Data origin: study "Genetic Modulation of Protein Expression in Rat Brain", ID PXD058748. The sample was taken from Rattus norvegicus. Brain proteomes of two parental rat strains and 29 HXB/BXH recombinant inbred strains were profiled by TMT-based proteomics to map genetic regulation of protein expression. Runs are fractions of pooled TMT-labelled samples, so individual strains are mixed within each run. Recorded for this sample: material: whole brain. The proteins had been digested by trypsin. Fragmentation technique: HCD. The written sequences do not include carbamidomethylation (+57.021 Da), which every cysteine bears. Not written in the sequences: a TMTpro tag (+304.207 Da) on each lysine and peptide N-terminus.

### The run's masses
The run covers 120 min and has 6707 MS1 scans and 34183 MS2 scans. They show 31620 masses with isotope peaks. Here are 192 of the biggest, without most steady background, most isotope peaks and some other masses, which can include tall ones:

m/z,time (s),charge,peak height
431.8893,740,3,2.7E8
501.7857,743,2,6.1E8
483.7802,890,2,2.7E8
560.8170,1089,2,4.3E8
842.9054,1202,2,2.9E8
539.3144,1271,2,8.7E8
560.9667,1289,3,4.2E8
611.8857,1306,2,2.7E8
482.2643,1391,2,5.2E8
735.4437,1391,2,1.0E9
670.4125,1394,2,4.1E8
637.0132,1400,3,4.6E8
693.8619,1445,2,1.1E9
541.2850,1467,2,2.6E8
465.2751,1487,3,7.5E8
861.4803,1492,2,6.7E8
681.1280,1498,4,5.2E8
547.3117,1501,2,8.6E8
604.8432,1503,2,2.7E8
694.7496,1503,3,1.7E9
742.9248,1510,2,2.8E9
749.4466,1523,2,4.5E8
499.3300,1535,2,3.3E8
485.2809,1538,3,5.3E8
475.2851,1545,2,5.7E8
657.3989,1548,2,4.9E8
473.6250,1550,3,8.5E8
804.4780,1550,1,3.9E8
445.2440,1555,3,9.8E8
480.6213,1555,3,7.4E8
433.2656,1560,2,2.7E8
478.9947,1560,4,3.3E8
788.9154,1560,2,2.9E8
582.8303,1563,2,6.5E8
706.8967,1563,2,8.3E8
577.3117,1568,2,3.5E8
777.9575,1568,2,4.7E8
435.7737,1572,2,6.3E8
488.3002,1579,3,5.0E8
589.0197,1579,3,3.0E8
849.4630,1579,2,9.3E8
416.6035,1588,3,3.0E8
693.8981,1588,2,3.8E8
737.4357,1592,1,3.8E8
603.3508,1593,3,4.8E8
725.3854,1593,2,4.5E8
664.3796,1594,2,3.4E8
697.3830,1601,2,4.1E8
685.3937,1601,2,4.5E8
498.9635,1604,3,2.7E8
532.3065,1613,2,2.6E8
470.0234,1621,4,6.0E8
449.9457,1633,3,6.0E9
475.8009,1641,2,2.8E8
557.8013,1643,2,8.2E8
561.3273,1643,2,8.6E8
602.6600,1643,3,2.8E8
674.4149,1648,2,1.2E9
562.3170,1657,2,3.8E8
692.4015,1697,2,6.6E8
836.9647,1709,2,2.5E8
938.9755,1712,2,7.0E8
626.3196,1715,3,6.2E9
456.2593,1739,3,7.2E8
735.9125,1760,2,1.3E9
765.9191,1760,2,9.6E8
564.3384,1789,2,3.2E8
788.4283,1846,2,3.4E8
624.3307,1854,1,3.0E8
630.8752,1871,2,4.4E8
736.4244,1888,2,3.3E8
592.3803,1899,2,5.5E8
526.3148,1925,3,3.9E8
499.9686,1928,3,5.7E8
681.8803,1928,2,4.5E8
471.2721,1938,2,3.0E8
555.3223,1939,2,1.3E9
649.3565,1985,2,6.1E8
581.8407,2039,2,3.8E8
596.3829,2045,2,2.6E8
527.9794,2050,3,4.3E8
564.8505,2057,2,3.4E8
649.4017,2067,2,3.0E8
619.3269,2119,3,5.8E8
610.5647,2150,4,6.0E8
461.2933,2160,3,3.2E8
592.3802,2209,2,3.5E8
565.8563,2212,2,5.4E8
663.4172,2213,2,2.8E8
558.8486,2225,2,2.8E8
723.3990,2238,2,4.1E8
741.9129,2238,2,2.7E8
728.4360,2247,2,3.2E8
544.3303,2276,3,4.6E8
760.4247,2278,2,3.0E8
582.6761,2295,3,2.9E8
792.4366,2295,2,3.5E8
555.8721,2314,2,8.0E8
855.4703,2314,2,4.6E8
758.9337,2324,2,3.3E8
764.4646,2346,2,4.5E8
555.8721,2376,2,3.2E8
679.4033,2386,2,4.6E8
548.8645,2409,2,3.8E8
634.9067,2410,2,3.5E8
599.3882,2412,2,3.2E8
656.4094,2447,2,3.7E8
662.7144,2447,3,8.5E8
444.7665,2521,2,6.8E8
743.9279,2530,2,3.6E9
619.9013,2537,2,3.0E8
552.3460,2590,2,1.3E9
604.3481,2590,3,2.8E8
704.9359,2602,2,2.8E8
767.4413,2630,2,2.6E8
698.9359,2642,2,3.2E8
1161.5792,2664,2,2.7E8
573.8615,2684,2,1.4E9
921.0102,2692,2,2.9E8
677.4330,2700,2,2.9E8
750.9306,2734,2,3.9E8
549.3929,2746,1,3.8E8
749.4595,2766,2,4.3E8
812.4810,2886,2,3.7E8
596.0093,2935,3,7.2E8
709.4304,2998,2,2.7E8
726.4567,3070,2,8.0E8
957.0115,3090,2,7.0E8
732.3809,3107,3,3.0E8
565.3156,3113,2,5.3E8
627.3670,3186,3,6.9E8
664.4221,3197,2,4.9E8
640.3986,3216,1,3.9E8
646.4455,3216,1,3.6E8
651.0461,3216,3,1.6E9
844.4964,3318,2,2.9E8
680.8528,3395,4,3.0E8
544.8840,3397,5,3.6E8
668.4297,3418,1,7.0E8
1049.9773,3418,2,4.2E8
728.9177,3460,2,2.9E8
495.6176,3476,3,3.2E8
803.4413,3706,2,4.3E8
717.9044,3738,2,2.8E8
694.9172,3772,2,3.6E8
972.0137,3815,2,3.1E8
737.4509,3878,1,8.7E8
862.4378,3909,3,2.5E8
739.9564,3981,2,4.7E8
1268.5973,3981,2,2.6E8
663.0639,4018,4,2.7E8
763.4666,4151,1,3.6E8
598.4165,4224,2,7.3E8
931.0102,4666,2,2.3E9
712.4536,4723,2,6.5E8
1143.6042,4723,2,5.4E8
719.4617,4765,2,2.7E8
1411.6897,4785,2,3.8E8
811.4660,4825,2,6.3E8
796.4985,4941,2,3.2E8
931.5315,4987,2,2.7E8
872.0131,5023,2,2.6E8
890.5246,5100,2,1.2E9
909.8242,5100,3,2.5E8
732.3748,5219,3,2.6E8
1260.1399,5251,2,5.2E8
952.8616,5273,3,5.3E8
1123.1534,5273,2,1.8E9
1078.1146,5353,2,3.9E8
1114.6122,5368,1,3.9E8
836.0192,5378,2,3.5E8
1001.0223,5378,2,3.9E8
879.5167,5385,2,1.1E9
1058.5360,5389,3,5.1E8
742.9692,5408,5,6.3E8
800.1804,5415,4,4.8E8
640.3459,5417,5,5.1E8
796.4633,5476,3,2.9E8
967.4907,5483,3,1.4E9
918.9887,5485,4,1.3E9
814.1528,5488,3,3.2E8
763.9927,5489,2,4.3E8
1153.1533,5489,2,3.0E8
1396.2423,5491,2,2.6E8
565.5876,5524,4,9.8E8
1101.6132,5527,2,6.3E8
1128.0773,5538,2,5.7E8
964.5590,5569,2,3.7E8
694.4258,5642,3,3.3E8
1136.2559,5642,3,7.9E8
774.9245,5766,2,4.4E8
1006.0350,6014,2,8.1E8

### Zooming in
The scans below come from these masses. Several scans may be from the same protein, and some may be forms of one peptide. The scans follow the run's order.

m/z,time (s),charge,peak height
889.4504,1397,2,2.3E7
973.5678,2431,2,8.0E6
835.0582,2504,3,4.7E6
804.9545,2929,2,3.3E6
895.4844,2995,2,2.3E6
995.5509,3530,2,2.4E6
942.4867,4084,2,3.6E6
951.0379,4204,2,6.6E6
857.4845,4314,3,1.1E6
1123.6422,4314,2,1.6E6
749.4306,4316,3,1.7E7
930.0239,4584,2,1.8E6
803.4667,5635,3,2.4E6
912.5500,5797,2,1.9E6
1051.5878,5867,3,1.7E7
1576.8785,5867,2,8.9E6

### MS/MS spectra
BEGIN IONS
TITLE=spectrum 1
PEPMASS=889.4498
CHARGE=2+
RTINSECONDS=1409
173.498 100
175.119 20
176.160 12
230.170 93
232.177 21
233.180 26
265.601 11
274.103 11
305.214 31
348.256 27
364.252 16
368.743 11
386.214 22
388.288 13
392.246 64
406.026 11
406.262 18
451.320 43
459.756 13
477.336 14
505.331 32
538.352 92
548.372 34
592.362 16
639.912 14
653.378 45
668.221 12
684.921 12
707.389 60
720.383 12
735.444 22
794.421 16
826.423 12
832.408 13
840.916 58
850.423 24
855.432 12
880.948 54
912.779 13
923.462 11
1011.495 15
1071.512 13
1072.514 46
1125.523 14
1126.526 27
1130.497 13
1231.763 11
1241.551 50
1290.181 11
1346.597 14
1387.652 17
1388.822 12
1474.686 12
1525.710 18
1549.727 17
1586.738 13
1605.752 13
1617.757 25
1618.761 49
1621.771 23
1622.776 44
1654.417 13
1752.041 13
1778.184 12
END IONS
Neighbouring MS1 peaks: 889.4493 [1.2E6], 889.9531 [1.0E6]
Likeliest peptide: SLSDSESDDSK 99%
Interpreted peaks:
- 538.35: y2
- 392.25: b1
- 707.39: b4
- 653.38: y3
- 451.32: y1
- 505.33: b2
- 305.21: cleaved tag
- 364.25: a1
- 592.36: b3
- 794.42: b5
- 477.34: a2
- 1125.52: b8
- 1071.51: y7
- 855.43: y5
- 923.46: b6

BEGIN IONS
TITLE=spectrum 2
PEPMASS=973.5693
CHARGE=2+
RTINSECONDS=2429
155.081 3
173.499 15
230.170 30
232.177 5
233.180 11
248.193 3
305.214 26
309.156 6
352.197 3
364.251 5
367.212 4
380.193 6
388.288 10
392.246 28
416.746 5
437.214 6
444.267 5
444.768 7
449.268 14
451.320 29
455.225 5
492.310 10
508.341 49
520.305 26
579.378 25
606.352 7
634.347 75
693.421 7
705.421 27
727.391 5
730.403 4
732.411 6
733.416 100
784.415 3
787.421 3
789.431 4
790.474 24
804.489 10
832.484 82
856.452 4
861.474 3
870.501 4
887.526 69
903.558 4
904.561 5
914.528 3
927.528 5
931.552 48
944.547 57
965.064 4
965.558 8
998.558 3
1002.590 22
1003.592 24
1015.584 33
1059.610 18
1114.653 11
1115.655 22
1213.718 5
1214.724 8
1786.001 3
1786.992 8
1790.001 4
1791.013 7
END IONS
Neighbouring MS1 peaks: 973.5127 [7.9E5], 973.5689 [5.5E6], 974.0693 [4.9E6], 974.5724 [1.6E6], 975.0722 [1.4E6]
Likeliest peptide: SGANVVVAGPPNAGK 99%
Interpreted peaks:
- 733.42: b5
- 832.48: b6
- 634.35: b4
- 887.53: y6
- 944.55: y7
- 508.34: y2
- 931.55: b7
- 1015.58: y8
- 451.32: y1
- 392.25: b1
- 705.42: a5
- 305.21: cleaved tag
- 520.31: b3
- 579.38: y3
- 790.47: y5
- 1003.59: b8 isotope
- 1002.59: b8
- 1059.61: b9
- 449.27: b2
- 1114.65: y9
- 492.31: a3
- 804.49: a6
- 965.56: precursor-NH3++ isotope
- 1214.72: y10 isotope
- 606.35: a4
- 693.42: y4
- 437.21: int(PPNAG)
- 380.19: int(PPNA)
- 309.16: int(PPN)
- 364.25: a1
- 1213.72: y10
- 927.53: y7-NH3
- 903.56: a7
- 965.06: precursor-NH3++
- 870.50: y6-NH3
- 155.08: int(GP)
- 914.53: b7-NH3
- 998.56: y8-NH3

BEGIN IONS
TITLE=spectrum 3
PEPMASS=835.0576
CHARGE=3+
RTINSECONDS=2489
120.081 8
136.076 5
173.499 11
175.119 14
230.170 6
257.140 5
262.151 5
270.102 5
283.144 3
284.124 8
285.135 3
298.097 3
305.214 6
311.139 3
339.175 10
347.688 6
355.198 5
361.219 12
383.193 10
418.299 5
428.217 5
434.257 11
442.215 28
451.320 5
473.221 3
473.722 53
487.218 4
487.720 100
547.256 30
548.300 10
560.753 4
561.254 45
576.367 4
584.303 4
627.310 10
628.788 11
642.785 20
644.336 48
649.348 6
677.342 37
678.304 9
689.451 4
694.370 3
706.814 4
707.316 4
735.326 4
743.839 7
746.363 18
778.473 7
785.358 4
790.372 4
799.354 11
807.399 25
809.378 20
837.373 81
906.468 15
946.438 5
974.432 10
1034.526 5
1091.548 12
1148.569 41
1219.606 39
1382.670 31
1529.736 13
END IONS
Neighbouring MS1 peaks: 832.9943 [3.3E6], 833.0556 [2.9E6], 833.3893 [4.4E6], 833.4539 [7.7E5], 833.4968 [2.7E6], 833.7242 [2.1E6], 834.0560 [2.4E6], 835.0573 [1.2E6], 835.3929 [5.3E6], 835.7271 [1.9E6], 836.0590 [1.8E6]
Likeliest peptide: ENECHFYAGGQVYPGEVSR 99%
Interpreted peaks:
- 487.72: b5++
- 837.37: b4
- 644.34: y6
- 561.25: b6++
- 1148.57: y11
- 1219.61: y12
- 677.34: b3
- 1382.67: y13
- 807.40: y7
- 809.38: a4
- 642.79: b7++
- 906.47: y8
- 175.12: y1
- 1529.74: y14
- 1091.55: y10
- 361.22: y3
- 434.26: b1
- 799.35: b11++
- 627.31: y6-NH3
- 548.30: b2
- 383.19: int(PGEV)
- 974.43: b5
- 678.30: b8++
- 284.12: int(PGE)
- 120.08: imm. F
- 649.35: a3
- 305.21: cleaved tag
- 270.10: int(CH-CO)
- 1034.53: y9
- 257.14: int(HF-CO)
- 136.08: imm. Y
- 262.15: y2
- 946.44: a5
- 790.37: y7-NH3
- 707.32: b9++ isotope
- 706.81: b9++
- 735.33: b10++
- 283.14: int(FY-CO)
- 298.10: int(CH)
- 285.14: int(HF)
- 311.14: int(FY)

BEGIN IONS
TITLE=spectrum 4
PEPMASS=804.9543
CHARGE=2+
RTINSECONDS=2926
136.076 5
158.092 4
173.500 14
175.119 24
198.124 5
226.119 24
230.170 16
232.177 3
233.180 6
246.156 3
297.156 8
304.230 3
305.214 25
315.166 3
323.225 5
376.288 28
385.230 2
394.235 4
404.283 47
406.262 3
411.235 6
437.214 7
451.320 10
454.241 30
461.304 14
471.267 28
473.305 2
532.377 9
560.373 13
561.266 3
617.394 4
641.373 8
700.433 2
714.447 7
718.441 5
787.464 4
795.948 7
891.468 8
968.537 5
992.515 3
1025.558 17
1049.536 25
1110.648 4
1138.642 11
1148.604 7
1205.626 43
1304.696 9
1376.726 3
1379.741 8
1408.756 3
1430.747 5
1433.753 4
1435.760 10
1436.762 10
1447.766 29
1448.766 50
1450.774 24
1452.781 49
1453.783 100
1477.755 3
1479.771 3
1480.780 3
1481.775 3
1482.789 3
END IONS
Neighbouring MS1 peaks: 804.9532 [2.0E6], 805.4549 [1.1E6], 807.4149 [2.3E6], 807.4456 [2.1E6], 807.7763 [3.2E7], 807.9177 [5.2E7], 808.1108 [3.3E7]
Likeliest peptide: VGVGTSYGLPQAR 99%
Interpreted peaks:
- 404.28: b1
- 1205.63: y12
- 454.24: y4-NH3
- 376.29: a1
- 471.27: y4
- 1049.54: y10
- 305.21: cleaved tag
- 226.12: int(PQ)
- 175.12: y1
- 1025.56: b8
- 461.30: b2
- 560.37: b3
- 1138.64: b9
- 532.38: a3
- 297.16: int(PQA)
- 891.47: y8
- 641.37: y6
- 1148.60: y11
- 795.95: precursor-H2O++
- 718.44: b5
- 136.08: imm. Y
- 968.54: b7
- 198.12: int(PQ-CO)
- 617.39: b4
- 1110.65: a9
- 787.46: b6-H2O
- 158.09: y1-NH3
- 315.17: int(GVGT)
- 992.52: y9
- 246.16: y2
- 700.43: b5-H2O

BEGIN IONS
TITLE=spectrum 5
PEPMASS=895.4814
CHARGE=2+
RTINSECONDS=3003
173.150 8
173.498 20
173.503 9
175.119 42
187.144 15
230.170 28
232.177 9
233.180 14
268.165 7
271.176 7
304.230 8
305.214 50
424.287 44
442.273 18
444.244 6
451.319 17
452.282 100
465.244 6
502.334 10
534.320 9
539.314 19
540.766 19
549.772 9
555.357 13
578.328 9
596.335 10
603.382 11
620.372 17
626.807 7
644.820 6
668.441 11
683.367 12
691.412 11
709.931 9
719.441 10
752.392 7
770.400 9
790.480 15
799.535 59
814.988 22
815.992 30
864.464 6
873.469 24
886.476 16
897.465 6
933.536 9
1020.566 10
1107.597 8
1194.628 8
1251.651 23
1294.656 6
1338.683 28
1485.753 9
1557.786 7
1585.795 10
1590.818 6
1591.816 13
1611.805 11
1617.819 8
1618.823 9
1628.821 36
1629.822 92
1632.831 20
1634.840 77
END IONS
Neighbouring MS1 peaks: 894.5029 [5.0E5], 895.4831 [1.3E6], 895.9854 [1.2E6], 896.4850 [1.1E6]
Likeliest peptide: FSGSSSGTTATLTIR 99%
Interpreted peaks:
- 452.28: b1
- 305.21: cleaved tag
- 424.29: a1
- 175.12: y1
- 1338.68: y14
- 1251.65: y13
- 539.31: b2
- 886.48: precursor-H2O++
- 683.37: b4
- 603.38: y5
- 1020.57: y10
- 596.34: b3
- 502.33: y4
- 933.54: y9
- 770.40: b5
- 578.33: b3-H2O
- 1194.63: y12
- 1107.60: y11
- 271.18: y2-NH3
- 752.39: b5-H2O

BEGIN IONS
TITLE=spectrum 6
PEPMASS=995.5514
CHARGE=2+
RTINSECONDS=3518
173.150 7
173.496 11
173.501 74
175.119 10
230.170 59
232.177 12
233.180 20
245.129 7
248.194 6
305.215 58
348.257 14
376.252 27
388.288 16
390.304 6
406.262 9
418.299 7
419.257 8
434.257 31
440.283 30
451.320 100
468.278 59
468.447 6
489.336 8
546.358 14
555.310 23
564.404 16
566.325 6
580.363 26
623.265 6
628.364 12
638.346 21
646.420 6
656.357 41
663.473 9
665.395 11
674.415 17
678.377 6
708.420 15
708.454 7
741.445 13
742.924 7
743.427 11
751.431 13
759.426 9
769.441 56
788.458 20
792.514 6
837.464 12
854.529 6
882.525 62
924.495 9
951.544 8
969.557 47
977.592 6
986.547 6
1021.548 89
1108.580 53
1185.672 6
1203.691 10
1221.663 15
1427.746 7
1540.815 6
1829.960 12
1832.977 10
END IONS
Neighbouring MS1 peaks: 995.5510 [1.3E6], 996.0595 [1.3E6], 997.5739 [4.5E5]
Likeliest peptide: YSTLLSPSEQEK 99%
Interpreted peaks:
- 451.32: y1
- 1021.55: y6
- 882.53: b5
- 468.28: b1
- 305.22: cleaved tag
- 769.44: b4
- 1108.58: y7
- 969.56: b6
- 656.36: b3
- 440.28: a1
- 580.36: y2
- 555.31: b2
- 638.35: b3-H2O
- 708.42: y3
- 1221.66: y8
- 741.45: a4
- 751.43: b4-H2O
- 837.46: y4
- 628.36: a3
- 924.50: y5
- 951.54: b6-H2O
- 854.53: a5
- 986.55: precursor-H2O++

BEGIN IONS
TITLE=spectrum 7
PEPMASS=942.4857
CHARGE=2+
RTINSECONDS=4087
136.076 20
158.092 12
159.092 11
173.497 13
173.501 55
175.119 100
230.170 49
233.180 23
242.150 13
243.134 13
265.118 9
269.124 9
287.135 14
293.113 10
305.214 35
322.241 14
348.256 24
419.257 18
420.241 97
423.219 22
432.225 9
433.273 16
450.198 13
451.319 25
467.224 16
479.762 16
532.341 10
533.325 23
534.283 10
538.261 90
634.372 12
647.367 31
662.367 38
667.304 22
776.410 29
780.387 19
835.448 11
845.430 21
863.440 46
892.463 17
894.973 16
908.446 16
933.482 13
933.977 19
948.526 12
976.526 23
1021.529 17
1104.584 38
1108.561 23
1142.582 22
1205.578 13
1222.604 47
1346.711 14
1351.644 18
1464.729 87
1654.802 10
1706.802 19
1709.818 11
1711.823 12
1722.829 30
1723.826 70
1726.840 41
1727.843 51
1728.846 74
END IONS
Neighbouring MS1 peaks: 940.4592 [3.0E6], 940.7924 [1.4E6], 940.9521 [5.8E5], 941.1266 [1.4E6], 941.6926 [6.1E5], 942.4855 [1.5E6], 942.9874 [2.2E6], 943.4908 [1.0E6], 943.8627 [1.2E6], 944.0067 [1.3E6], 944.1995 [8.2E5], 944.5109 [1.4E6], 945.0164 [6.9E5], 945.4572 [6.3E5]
Likeliest peptide: DLENSLQIEAYER 99%
Interpreted peaks:
- 175.12: y1
- 420.24: b1
- 538.26: y4
- 1464.73: y12
- 1222.60: y10
- 863.44: b5
- 1104.58: b7
- 662.37: b3
- 305.21: cleaved tag
- 776.41: b4
- 976.53: b6
- 1108.56: y9
- 533.33: b2
- 667.30: y5
- 845.43: b5-H2O
- 136.08: imm. Y
- 780.39: y6
- 933.98: precursor-NH3++
- 1351.64: y11
- 1021.53: y8
- 908.45: y7
- 467.22: y3
- 287.14: y2-NH3
- 1346.71: b9
- 450.20: y3-NH3
- 242.15: int(LQ)
- 243.13: int(LE)
- 1205.58: y10-NH3
- 933.48: precursor-H2O++
- 634.37: a3
- 948.53: a6
- 158.09: y1-NH3
- 835.45: a5
- 293.11: int(YE)
- 265.12: int(YE-CO)

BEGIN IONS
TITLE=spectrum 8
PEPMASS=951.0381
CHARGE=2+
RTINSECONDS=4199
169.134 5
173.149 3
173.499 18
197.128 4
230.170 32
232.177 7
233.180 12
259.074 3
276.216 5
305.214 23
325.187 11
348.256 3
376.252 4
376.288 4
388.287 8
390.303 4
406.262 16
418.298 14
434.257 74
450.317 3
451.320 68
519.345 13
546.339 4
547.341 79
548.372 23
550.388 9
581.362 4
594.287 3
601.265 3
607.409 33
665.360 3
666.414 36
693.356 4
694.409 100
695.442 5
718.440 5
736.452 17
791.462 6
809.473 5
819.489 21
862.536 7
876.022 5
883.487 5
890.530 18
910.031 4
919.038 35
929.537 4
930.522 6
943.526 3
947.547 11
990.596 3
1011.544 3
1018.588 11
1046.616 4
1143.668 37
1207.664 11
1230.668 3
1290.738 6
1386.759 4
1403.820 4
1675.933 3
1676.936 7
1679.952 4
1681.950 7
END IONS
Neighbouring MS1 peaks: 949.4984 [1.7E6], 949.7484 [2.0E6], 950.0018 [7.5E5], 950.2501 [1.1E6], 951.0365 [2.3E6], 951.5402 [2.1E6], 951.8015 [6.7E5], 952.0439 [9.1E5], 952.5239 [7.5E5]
Likeliest peptide: ELFPVQM[+15.9949]EGVK 99%
Interpreted peaks:
- 694.41: b3
- 547.34: b2
- 434.26: b1
- 451.32: y1
- 1143.67: y8-CH4SO
- 666.41: a3
- 919.04: precursor-CH4SO++
- 607.41: y3
- 305.21: cleaved tag
- 819.49: y5-CH4SO
- 890.53: b5
- 736.45: y4
- 406.26: a1
- 519.35: a2
- 325.19: int(PVQ)
- 1207.66: y8
- 947.55: y6-CH4SO
- 1018.59: b6
- 550.39: y2
- 862.54: a5
- 1290.74: y9-CH4SO
- 791.46: b4
- 169.13: int(PV-CO)
- 883.49: y5
- 718.44: y4-H2O
- 1046.62: y7-CH4SO
- 197.13: int(PV)
- 1403.82: y10-CH4SO
- 1386.76: b10-CH4SO
- 601.27: int(PVQM[+15.9949]E)
- 1011.54: y6
- 1230.67: b8-CH4SO
- 990.60: a6

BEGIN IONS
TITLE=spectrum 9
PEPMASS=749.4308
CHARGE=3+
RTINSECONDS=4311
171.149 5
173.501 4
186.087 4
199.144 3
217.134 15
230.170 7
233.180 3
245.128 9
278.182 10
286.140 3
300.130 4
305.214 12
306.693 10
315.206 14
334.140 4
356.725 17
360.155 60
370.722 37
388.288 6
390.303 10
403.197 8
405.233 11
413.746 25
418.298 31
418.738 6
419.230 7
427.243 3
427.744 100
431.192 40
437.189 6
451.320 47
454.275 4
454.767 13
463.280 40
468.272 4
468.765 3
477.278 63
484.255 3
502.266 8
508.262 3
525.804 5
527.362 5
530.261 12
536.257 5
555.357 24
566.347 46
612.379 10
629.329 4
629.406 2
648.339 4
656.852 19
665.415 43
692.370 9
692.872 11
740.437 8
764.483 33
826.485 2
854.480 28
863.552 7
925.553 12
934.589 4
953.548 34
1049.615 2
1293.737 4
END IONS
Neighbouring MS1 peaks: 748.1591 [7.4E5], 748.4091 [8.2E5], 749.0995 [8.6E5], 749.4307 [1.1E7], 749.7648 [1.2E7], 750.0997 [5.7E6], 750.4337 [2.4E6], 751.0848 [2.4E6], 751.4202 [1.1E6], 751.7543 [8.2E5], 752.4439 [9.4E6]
Likeliest peptide: IHGQNVPFDAVVVDK 99%
Interpreted peaks:
- 427.74: b5++
- 477.28: b6++
- 360.16: int(PFD)
- 451.32: y1
- 566.35: y2
- 665.42: y3
- 431.19: int(PFDA)
- 370.72: b4++
- 953.55: b6
- 764.48: y4
- 418.30: b1
- 854.48: b5
- 555.36: b2
- 656.85: b9++
- 217.13: int(PF-CO)
- 530.26: int(PFDAV)
- 305.21: cleaved tag
- 925.55: a6
- 692.87: b10++ isotope
- 306.69: b3++
- 612.38: b3
- 390.30: a1
- 278.18: b2++
- 692.37: b10++
- 245.13: int(PF)
- 740.44: b4
- 419.23: b5-NH3++
- 863.55: y5
- 418.74: b5-H2O++
- 437.19: int(HGQN)
- 171.15: int(VV-CO)
- 525.80: b7++
- 527.36: a2
- 468.27: b6-H2O++
- 648.34: b9-NH3++
- 629.33: int(PFDAVV)
- 1293.74: y9
- 934.59: y6
- 300.13: int(GQN)
- 334.14: int(FDA)
- 186.09: int(GQ)
- 468.77: b6-NH3++
- 286.14: int(DAV)
- 199.14: int(VV)
- 1049.62: y7
- 826.49: a5

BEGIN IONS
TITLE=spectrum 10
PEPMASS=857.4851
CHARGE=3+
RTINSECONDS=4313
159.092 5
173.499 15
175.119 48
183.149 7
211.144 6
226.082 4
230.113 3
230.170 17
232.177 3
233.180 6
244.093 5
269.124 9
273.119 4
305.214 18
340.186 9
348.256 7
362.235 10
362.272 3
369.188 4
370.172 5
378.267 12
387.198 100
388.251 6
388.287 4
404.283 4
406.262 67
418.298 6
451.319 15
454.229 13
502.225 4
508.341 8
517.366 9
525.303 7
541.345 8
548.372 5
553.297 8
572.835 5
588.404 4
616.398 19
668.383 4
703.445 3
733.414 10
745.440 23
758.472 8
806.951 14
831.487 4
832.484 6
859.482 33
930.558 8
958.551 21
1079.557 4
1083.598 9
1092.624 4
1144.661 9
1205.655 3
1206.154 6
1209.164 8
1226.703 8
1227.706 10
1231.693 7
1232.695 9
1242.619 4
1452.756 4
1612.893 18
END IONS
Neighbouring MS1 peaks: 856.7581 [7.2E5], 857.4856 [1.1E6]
Likeliest peptide: TPLENVPGNLSPIKDPDR 99%
Interpreted peaks:
- 387.20: y3
- 406.26: b1
- 175.12: y1
- 859.48: b5
- 745.44: b4
- 958.55: b6
- 616.40: b3
- 305.21: cleaved tag
- 1612.89: y12
- 806.95: y12++
- 454.23: int(PLEN)
- 378.27: a1
- 1144.66: y7
- 340.19: int(PLE)
- 269.12: int(PGN)
- 1232.70: y8 isotope
- 553.30: int(PLENV)
- 930.56: a6
- 758.47: int(PIKD)
- 1231.69: y8
- 183.15: int(PL-CO)
- 211.14: int(PL)
- 572.84: y7++
- 370.17: y3-NH3
- 244.09: int(EN)
- 502.23: y4
- 273.12: y2-NH3
- 831.49: a5
- 1092.62: b15++
- 226.08: int(EN-H2O)
- 588.40: a3
- 369.19: y3-H2O

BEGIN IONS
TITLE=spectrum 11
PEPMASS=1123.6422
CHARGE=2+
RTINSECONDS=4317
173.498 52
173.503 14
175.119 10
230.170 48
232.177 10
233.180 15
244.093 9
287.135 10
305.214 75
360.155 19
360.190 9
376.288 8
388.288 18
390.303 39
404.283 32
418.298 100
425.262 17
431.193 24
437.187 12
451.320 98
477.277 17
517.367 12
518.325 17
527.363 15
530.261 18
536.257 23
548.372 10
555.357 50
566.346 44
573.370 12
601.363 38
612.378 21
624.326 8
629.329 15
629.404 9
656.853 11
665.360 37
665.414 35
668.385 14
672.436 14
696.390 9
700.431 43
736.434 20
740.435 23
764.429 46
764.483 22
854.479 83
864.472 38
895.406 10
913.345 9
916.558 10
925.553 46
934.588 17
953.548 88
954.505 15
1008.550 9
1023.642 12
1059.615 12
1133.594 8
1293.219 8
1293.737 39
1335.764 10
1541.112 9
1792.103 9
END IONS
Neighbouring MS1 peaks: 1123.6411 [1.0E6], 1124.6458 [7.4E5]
The same neutral mass as scan 9, at another charge and at about the same time. Recurring here: that scan's b6, b9++, y1, y2, y3, y4, y6 and y9.
Likeliest peptide: IHGQNVPFDAVVVDK 99%
Interpreted peaks:
- 418.30: b1
- 451.32: y1
- 953.55: b6
- 854.48: b5
- 305.21: cleaved tag
- 555.36: b2
- 925.55: a6
- 566.35: y2
- 390.30: a1
- 1293.74: y9
- 665.41: y3
- 431.19: int(PFDA)
- 740.44: b4
- 764.48: y4
- 612.38: b3
- 360.16: int(PFD)
- 530.26: int(PFDAV)
- 934.59: y6
- 629.33: int(PFDAVV)
- 527.36: a2
- 437.19: int(HGQN)
- 656.85: b9++

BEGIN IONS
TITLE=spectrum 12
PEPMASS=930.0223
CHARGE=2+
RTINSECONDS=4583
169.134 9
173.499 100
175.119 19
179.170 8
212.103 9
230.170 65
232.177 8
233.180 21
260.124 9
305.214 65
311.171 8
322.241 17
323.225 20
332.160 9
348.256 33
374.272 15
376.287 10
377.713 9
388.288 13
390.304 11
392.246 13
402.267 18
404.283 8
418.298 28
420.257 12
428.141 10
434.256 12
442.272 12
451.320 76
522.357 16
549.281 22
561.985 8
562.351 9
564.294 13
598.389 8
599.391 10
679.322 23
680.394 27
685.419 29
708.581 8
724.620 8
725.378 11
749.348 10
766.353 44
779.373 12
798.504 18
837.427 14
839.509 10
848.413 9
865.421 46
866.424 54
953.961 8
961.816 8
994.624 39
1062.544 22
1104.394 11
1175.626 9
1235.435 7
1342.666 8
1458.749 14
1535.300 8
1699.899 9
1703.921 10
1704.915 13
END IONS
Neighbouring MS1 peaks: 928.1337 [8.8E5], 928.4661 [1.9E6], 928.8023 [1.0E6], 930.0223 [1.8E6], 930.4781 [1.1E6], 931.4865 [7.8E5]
Likeliest peptide: GSDDSVPVISFK 98%
Interpreted peaks:
- 451.32: y1
- 305.21: cleaved tag
- 865.42: b6
- 766.35: b5
- 994.62: y6
- 685.42: y3
- 679.32: b4
- 798.50: y4
- 837.43: a6
- 564.29: b3
- 598.39: y2

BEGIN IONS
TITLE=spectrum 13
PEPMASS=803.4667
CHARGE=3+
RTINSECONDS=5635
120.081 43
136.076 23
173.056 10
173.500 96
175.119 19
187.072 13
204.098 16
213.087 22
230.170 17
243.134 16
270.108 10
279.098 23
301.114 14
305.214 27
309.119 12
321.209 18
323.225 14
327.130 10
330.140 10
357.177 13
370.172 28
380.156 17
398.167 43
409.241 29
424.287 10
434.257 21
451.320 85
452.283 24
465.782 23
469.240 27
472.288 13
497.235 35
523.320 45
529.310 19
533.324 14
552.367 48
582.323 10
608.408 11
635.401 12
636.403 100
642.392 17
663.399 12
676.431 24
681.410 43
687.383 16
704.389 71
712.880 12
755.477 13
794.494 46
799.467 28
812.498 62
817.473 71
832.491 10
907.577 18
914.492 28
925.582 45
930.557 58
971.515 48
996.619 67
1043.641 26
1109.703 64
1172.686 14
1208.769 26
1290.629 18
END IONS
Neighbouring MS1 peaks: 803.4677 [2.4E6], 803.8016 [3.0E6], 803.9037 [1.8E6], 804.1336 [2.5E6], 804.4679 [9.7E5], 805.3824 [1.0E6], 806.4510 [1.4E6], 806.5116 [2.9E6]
Likeliest peptide: EVGNLLLENSQLLETK 99%
Interpreted peaks:
- 451.32: y1
- 817.47: b5
- 704.39: b4
- 930.56: b6
- 552.37: y2
- 794.49: y4
- 681.41: y3
- 799.47: b5-H2O
- 305.21: cleaved tag
- 1043.64: b7
- 434.26: b1
- 907.58: y5
- 533.32: b2
- 1172.69: b8
- 357.18: int(LEN)
- 663.40: y3-H2O
- 330.14: int(NSQ)

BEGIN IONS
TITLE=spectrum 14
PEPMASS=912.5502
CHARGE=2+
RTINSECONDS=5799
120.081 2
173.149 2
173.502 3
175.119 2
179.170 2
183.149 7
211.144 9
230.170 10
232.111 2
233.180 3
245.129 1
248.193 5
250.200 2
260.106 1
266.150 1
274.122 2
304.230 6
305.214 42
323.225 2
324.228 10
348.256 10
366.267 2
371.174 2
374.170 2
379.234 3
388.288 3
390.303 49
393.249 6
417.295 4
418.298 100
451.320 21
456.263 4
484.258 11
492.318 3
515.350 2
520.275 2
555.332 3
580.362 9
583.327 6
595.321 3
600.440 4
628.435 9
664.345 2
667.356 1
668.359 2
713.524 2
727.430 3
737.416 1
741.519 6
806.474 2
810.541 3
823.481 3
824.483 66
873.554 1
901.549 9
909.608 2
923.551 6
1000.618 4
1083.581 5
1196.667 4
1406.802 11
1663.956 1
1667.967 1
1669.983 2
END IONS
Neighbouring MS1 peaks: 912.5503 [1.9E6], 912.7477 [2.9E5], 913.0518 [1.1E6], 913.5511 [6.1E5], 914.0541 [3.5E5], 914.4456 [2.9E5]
Likeliest peptide: IPLLCVPFEK 99%
Interpreted peaks:
- 418.30: b1
- 824.48: y4
- 390.30: a1
- 305.21: cleaved tag
- 451.32: y1
- 484.26: int(PLLC)
- 1406.80: y9
- 324.23: int(PLL)
- 628.44: b3
- 580.36: y2
- 211.14: int(PL)
- 901.55: b5
- 183.15: int(PL-CO)
- 741.52: b4
- 923.55: y5
- 583.33: int(PLLCV)
- 1083.58: y6
- 1196.67: y7
- 600.44: a3
- 1000.62: b6
- 727.43: y3
- 120.08: imm. F
- 274.12: int(LC)
- 806.47: y4-H2O
- 515.35: b2
- 374.17: int(PFE)
- 232.11: int(CV-CO)
- 713.52: a4
- 873.55: a5
- 245.13: int(PF)
- 260.11: int(CV)

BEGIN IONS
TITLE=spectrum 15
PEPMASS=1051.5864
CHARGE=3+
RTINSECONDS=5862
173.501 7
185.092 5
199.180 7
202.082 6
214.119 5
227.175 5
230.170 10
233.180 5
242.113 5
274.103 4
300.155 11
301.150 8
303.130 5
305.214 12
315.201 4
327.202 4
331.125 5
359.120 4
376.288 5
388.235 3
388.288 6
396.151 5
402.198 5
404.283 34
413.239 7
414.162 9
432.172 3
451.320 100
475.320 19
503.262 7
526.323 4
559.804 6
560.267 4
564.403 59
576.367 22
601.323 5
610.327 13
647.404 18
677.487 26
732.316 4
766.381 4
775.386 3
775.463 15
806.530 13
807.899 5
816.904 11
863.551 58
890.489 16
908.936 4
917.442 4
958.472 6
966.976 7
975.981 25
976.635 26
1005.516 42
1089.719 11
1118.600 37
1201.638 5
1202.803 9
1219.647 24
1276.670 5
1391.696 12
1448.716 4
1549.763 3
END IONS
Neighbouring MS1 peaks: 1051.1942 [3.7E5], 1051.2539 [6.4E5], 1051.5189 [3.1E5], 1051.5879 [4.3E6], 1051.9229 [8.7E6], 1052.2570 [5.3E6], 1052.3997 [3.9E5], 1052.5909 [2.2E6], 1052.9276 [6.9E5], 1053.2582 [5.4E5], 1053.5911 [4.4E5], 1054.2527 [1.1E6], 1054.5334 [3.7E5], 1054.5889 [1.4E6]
Likeliest peptide: VATAQDDITGDGTTSNVLIIGELLK 99%
Interpreted peaks:
- 451.32: y1
- 564.40: y2
- 863.55: y5
- 1005.52: b7
- 1118.60: b8
- 404.28: b1
- 677.49: y3
- 976.64: y6
- 1219.65: b9
- 576.37: b3
- 475.32: b2
- 647.40: b4
- 890.49: b6
- 775.46: b5
- 806.53: y4
- 305.21: cleaved tag
- 1391.70: b11
- 300.16: int(IGE)
- 1089.72: y7
- 1202.80: y8
- 301.15: int(TAQ)
- 413.24: int(IIGE)
- 199.18: int(LI-CO)
- 202.08: int(SN)
- 376.29: a1
- 402.20: int(TSNV)
- 214.12: int(NV)
- 1276.67: b10
- 331.13: int(TGDG)
- 227.18: int(LI)
- 1201.64: b9-H2O
- 303.13: int(TSN)
- 274.10: int(TGD)
- 1448.72: b12
- 327.20: int(NVL)
- 359.12: int(QDD)
- 1549.76: b13

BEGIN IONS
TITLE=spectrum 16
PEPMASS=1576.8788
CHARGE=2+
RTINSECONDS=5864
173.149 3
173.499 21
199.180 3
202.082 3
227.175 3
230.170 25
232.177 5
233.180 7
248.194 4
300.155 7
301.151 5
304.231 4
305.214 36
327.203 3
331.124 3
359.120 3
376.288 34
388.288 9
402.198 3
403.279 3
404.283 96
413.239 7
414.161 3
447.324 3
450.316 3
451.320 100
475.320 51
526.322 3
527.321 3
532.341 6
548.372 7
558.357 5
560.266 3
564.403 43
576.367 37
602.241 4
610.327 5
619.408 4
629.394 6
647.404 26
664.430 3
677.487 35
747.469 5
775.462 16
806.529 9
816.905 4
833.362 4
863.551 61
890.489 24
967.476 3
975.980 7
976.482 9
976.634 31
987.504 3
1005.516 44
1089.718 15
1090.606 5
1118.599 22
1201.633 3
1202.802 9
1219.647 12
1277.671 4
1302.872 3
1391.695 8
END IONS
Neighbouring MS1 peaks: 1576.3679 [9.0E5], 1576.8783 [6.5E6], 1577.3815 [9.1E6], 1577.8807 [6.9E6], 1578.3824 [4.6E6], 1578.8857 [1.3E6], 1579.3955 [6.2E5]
Same neutral mass as scan 15, at another charge and at about the same time. The peaks in common include that scan's y1, y2, y3, y4, y5, y6, y7 and y8.
Likeliest peptide: VATAQDDITGDGTTSNVLIIGELLK 99%
Interpreted peaks:
- 451.32: y1
- 404.28: b1
- 863.55: y5
- 475.32: b2
- 1005.52: b7
- 564.40: y2
- 576.37: b3
- 305.21: cleaved tag
- 677.49: y3
- 376.29: a1
- 976.63: y6
- 647.40: b4
- 890.49: b6
- 1118.60: b8
- 775.46: b5
- 1089.72: y7
- 1219.65: b9
- 806.53: y4
- 1202.80: y8
- 1391.70: b11
- 548.37: a3
- 413.24: int(IIGE)
- 300.16: int(IGE)
- 629.39: b4-H2O
- 747.47: a5
- 301.15: int(TAQ)
- 558.36: b3-H2O
- 1090.61: a8
- 619.41: a4
- 1201.63: b9-H2O
- 199.18: int(LI-CO)
- 202.08: int(SN)
- 227.18: int(LI)
- 447.32: a2
- 987.50: b7-H2O
- 359.12: int(QDD)
- 327.20: int(NVL)
- 402.20: int(TSNV)
- 331.12: int(TGDG)

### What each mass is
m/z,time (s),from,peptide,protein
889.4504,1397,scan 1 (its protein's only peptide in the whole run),SLSDSESDDSK,Cbx3 (rests on one peptide)
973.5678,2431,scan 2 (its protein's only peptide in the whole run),SGANVVVAGPPNAGK,Gtpbp3 (rests on one peptide)
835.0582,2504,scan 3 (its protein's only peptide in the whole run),ENECHFYAGGQVYPGEVSR,Prdx4 (rests on one peptide)
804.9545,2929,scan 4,VGVGTSYGLPQAR,Nbea
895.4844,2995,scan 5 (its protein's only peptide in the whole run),FSGSSSGTTATLTIR,RCG36607 (A6JSE0) (rests on one peptide)
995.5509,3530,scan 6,YSTLLSPSEQEK,Acap2
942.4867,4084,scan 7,DLENSLQIEAYER,Cdc42bpb
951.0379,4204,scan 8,ELFPVQM[+15.9949]EGVK,Tomm40
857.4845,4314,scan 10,TPLENVPGNLSPIKDPDR,Nbea
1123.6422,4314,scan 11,IHGQNVPFDAVVVDK,Clstn1
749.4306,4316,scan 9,IHGQNVPFDAVVVDK,Clstn1
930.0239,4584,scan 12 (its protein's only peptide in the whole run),GSDDSVPVISFK,Rps6kc1 (rests on one peptide)
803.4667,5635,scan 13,EVGNLLLENSQLLETK,Mapk8ip3
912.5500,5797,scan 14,IPLLCVPFEK,Trappc9
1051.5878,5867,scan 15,VATAQDDITGDGTTSNVLIIGELLK,Cct6a
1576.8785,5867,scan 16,VATAQDDITGDGTTSNVLIIGELLK,Cct6a

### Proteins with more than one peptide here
- Scans 4 and 10: 2 peptides of Neurobeachin (Nbea, A0A8I6AP41). These scans cover residues 1508-1525 and 2246-2258 of its 2956 residues.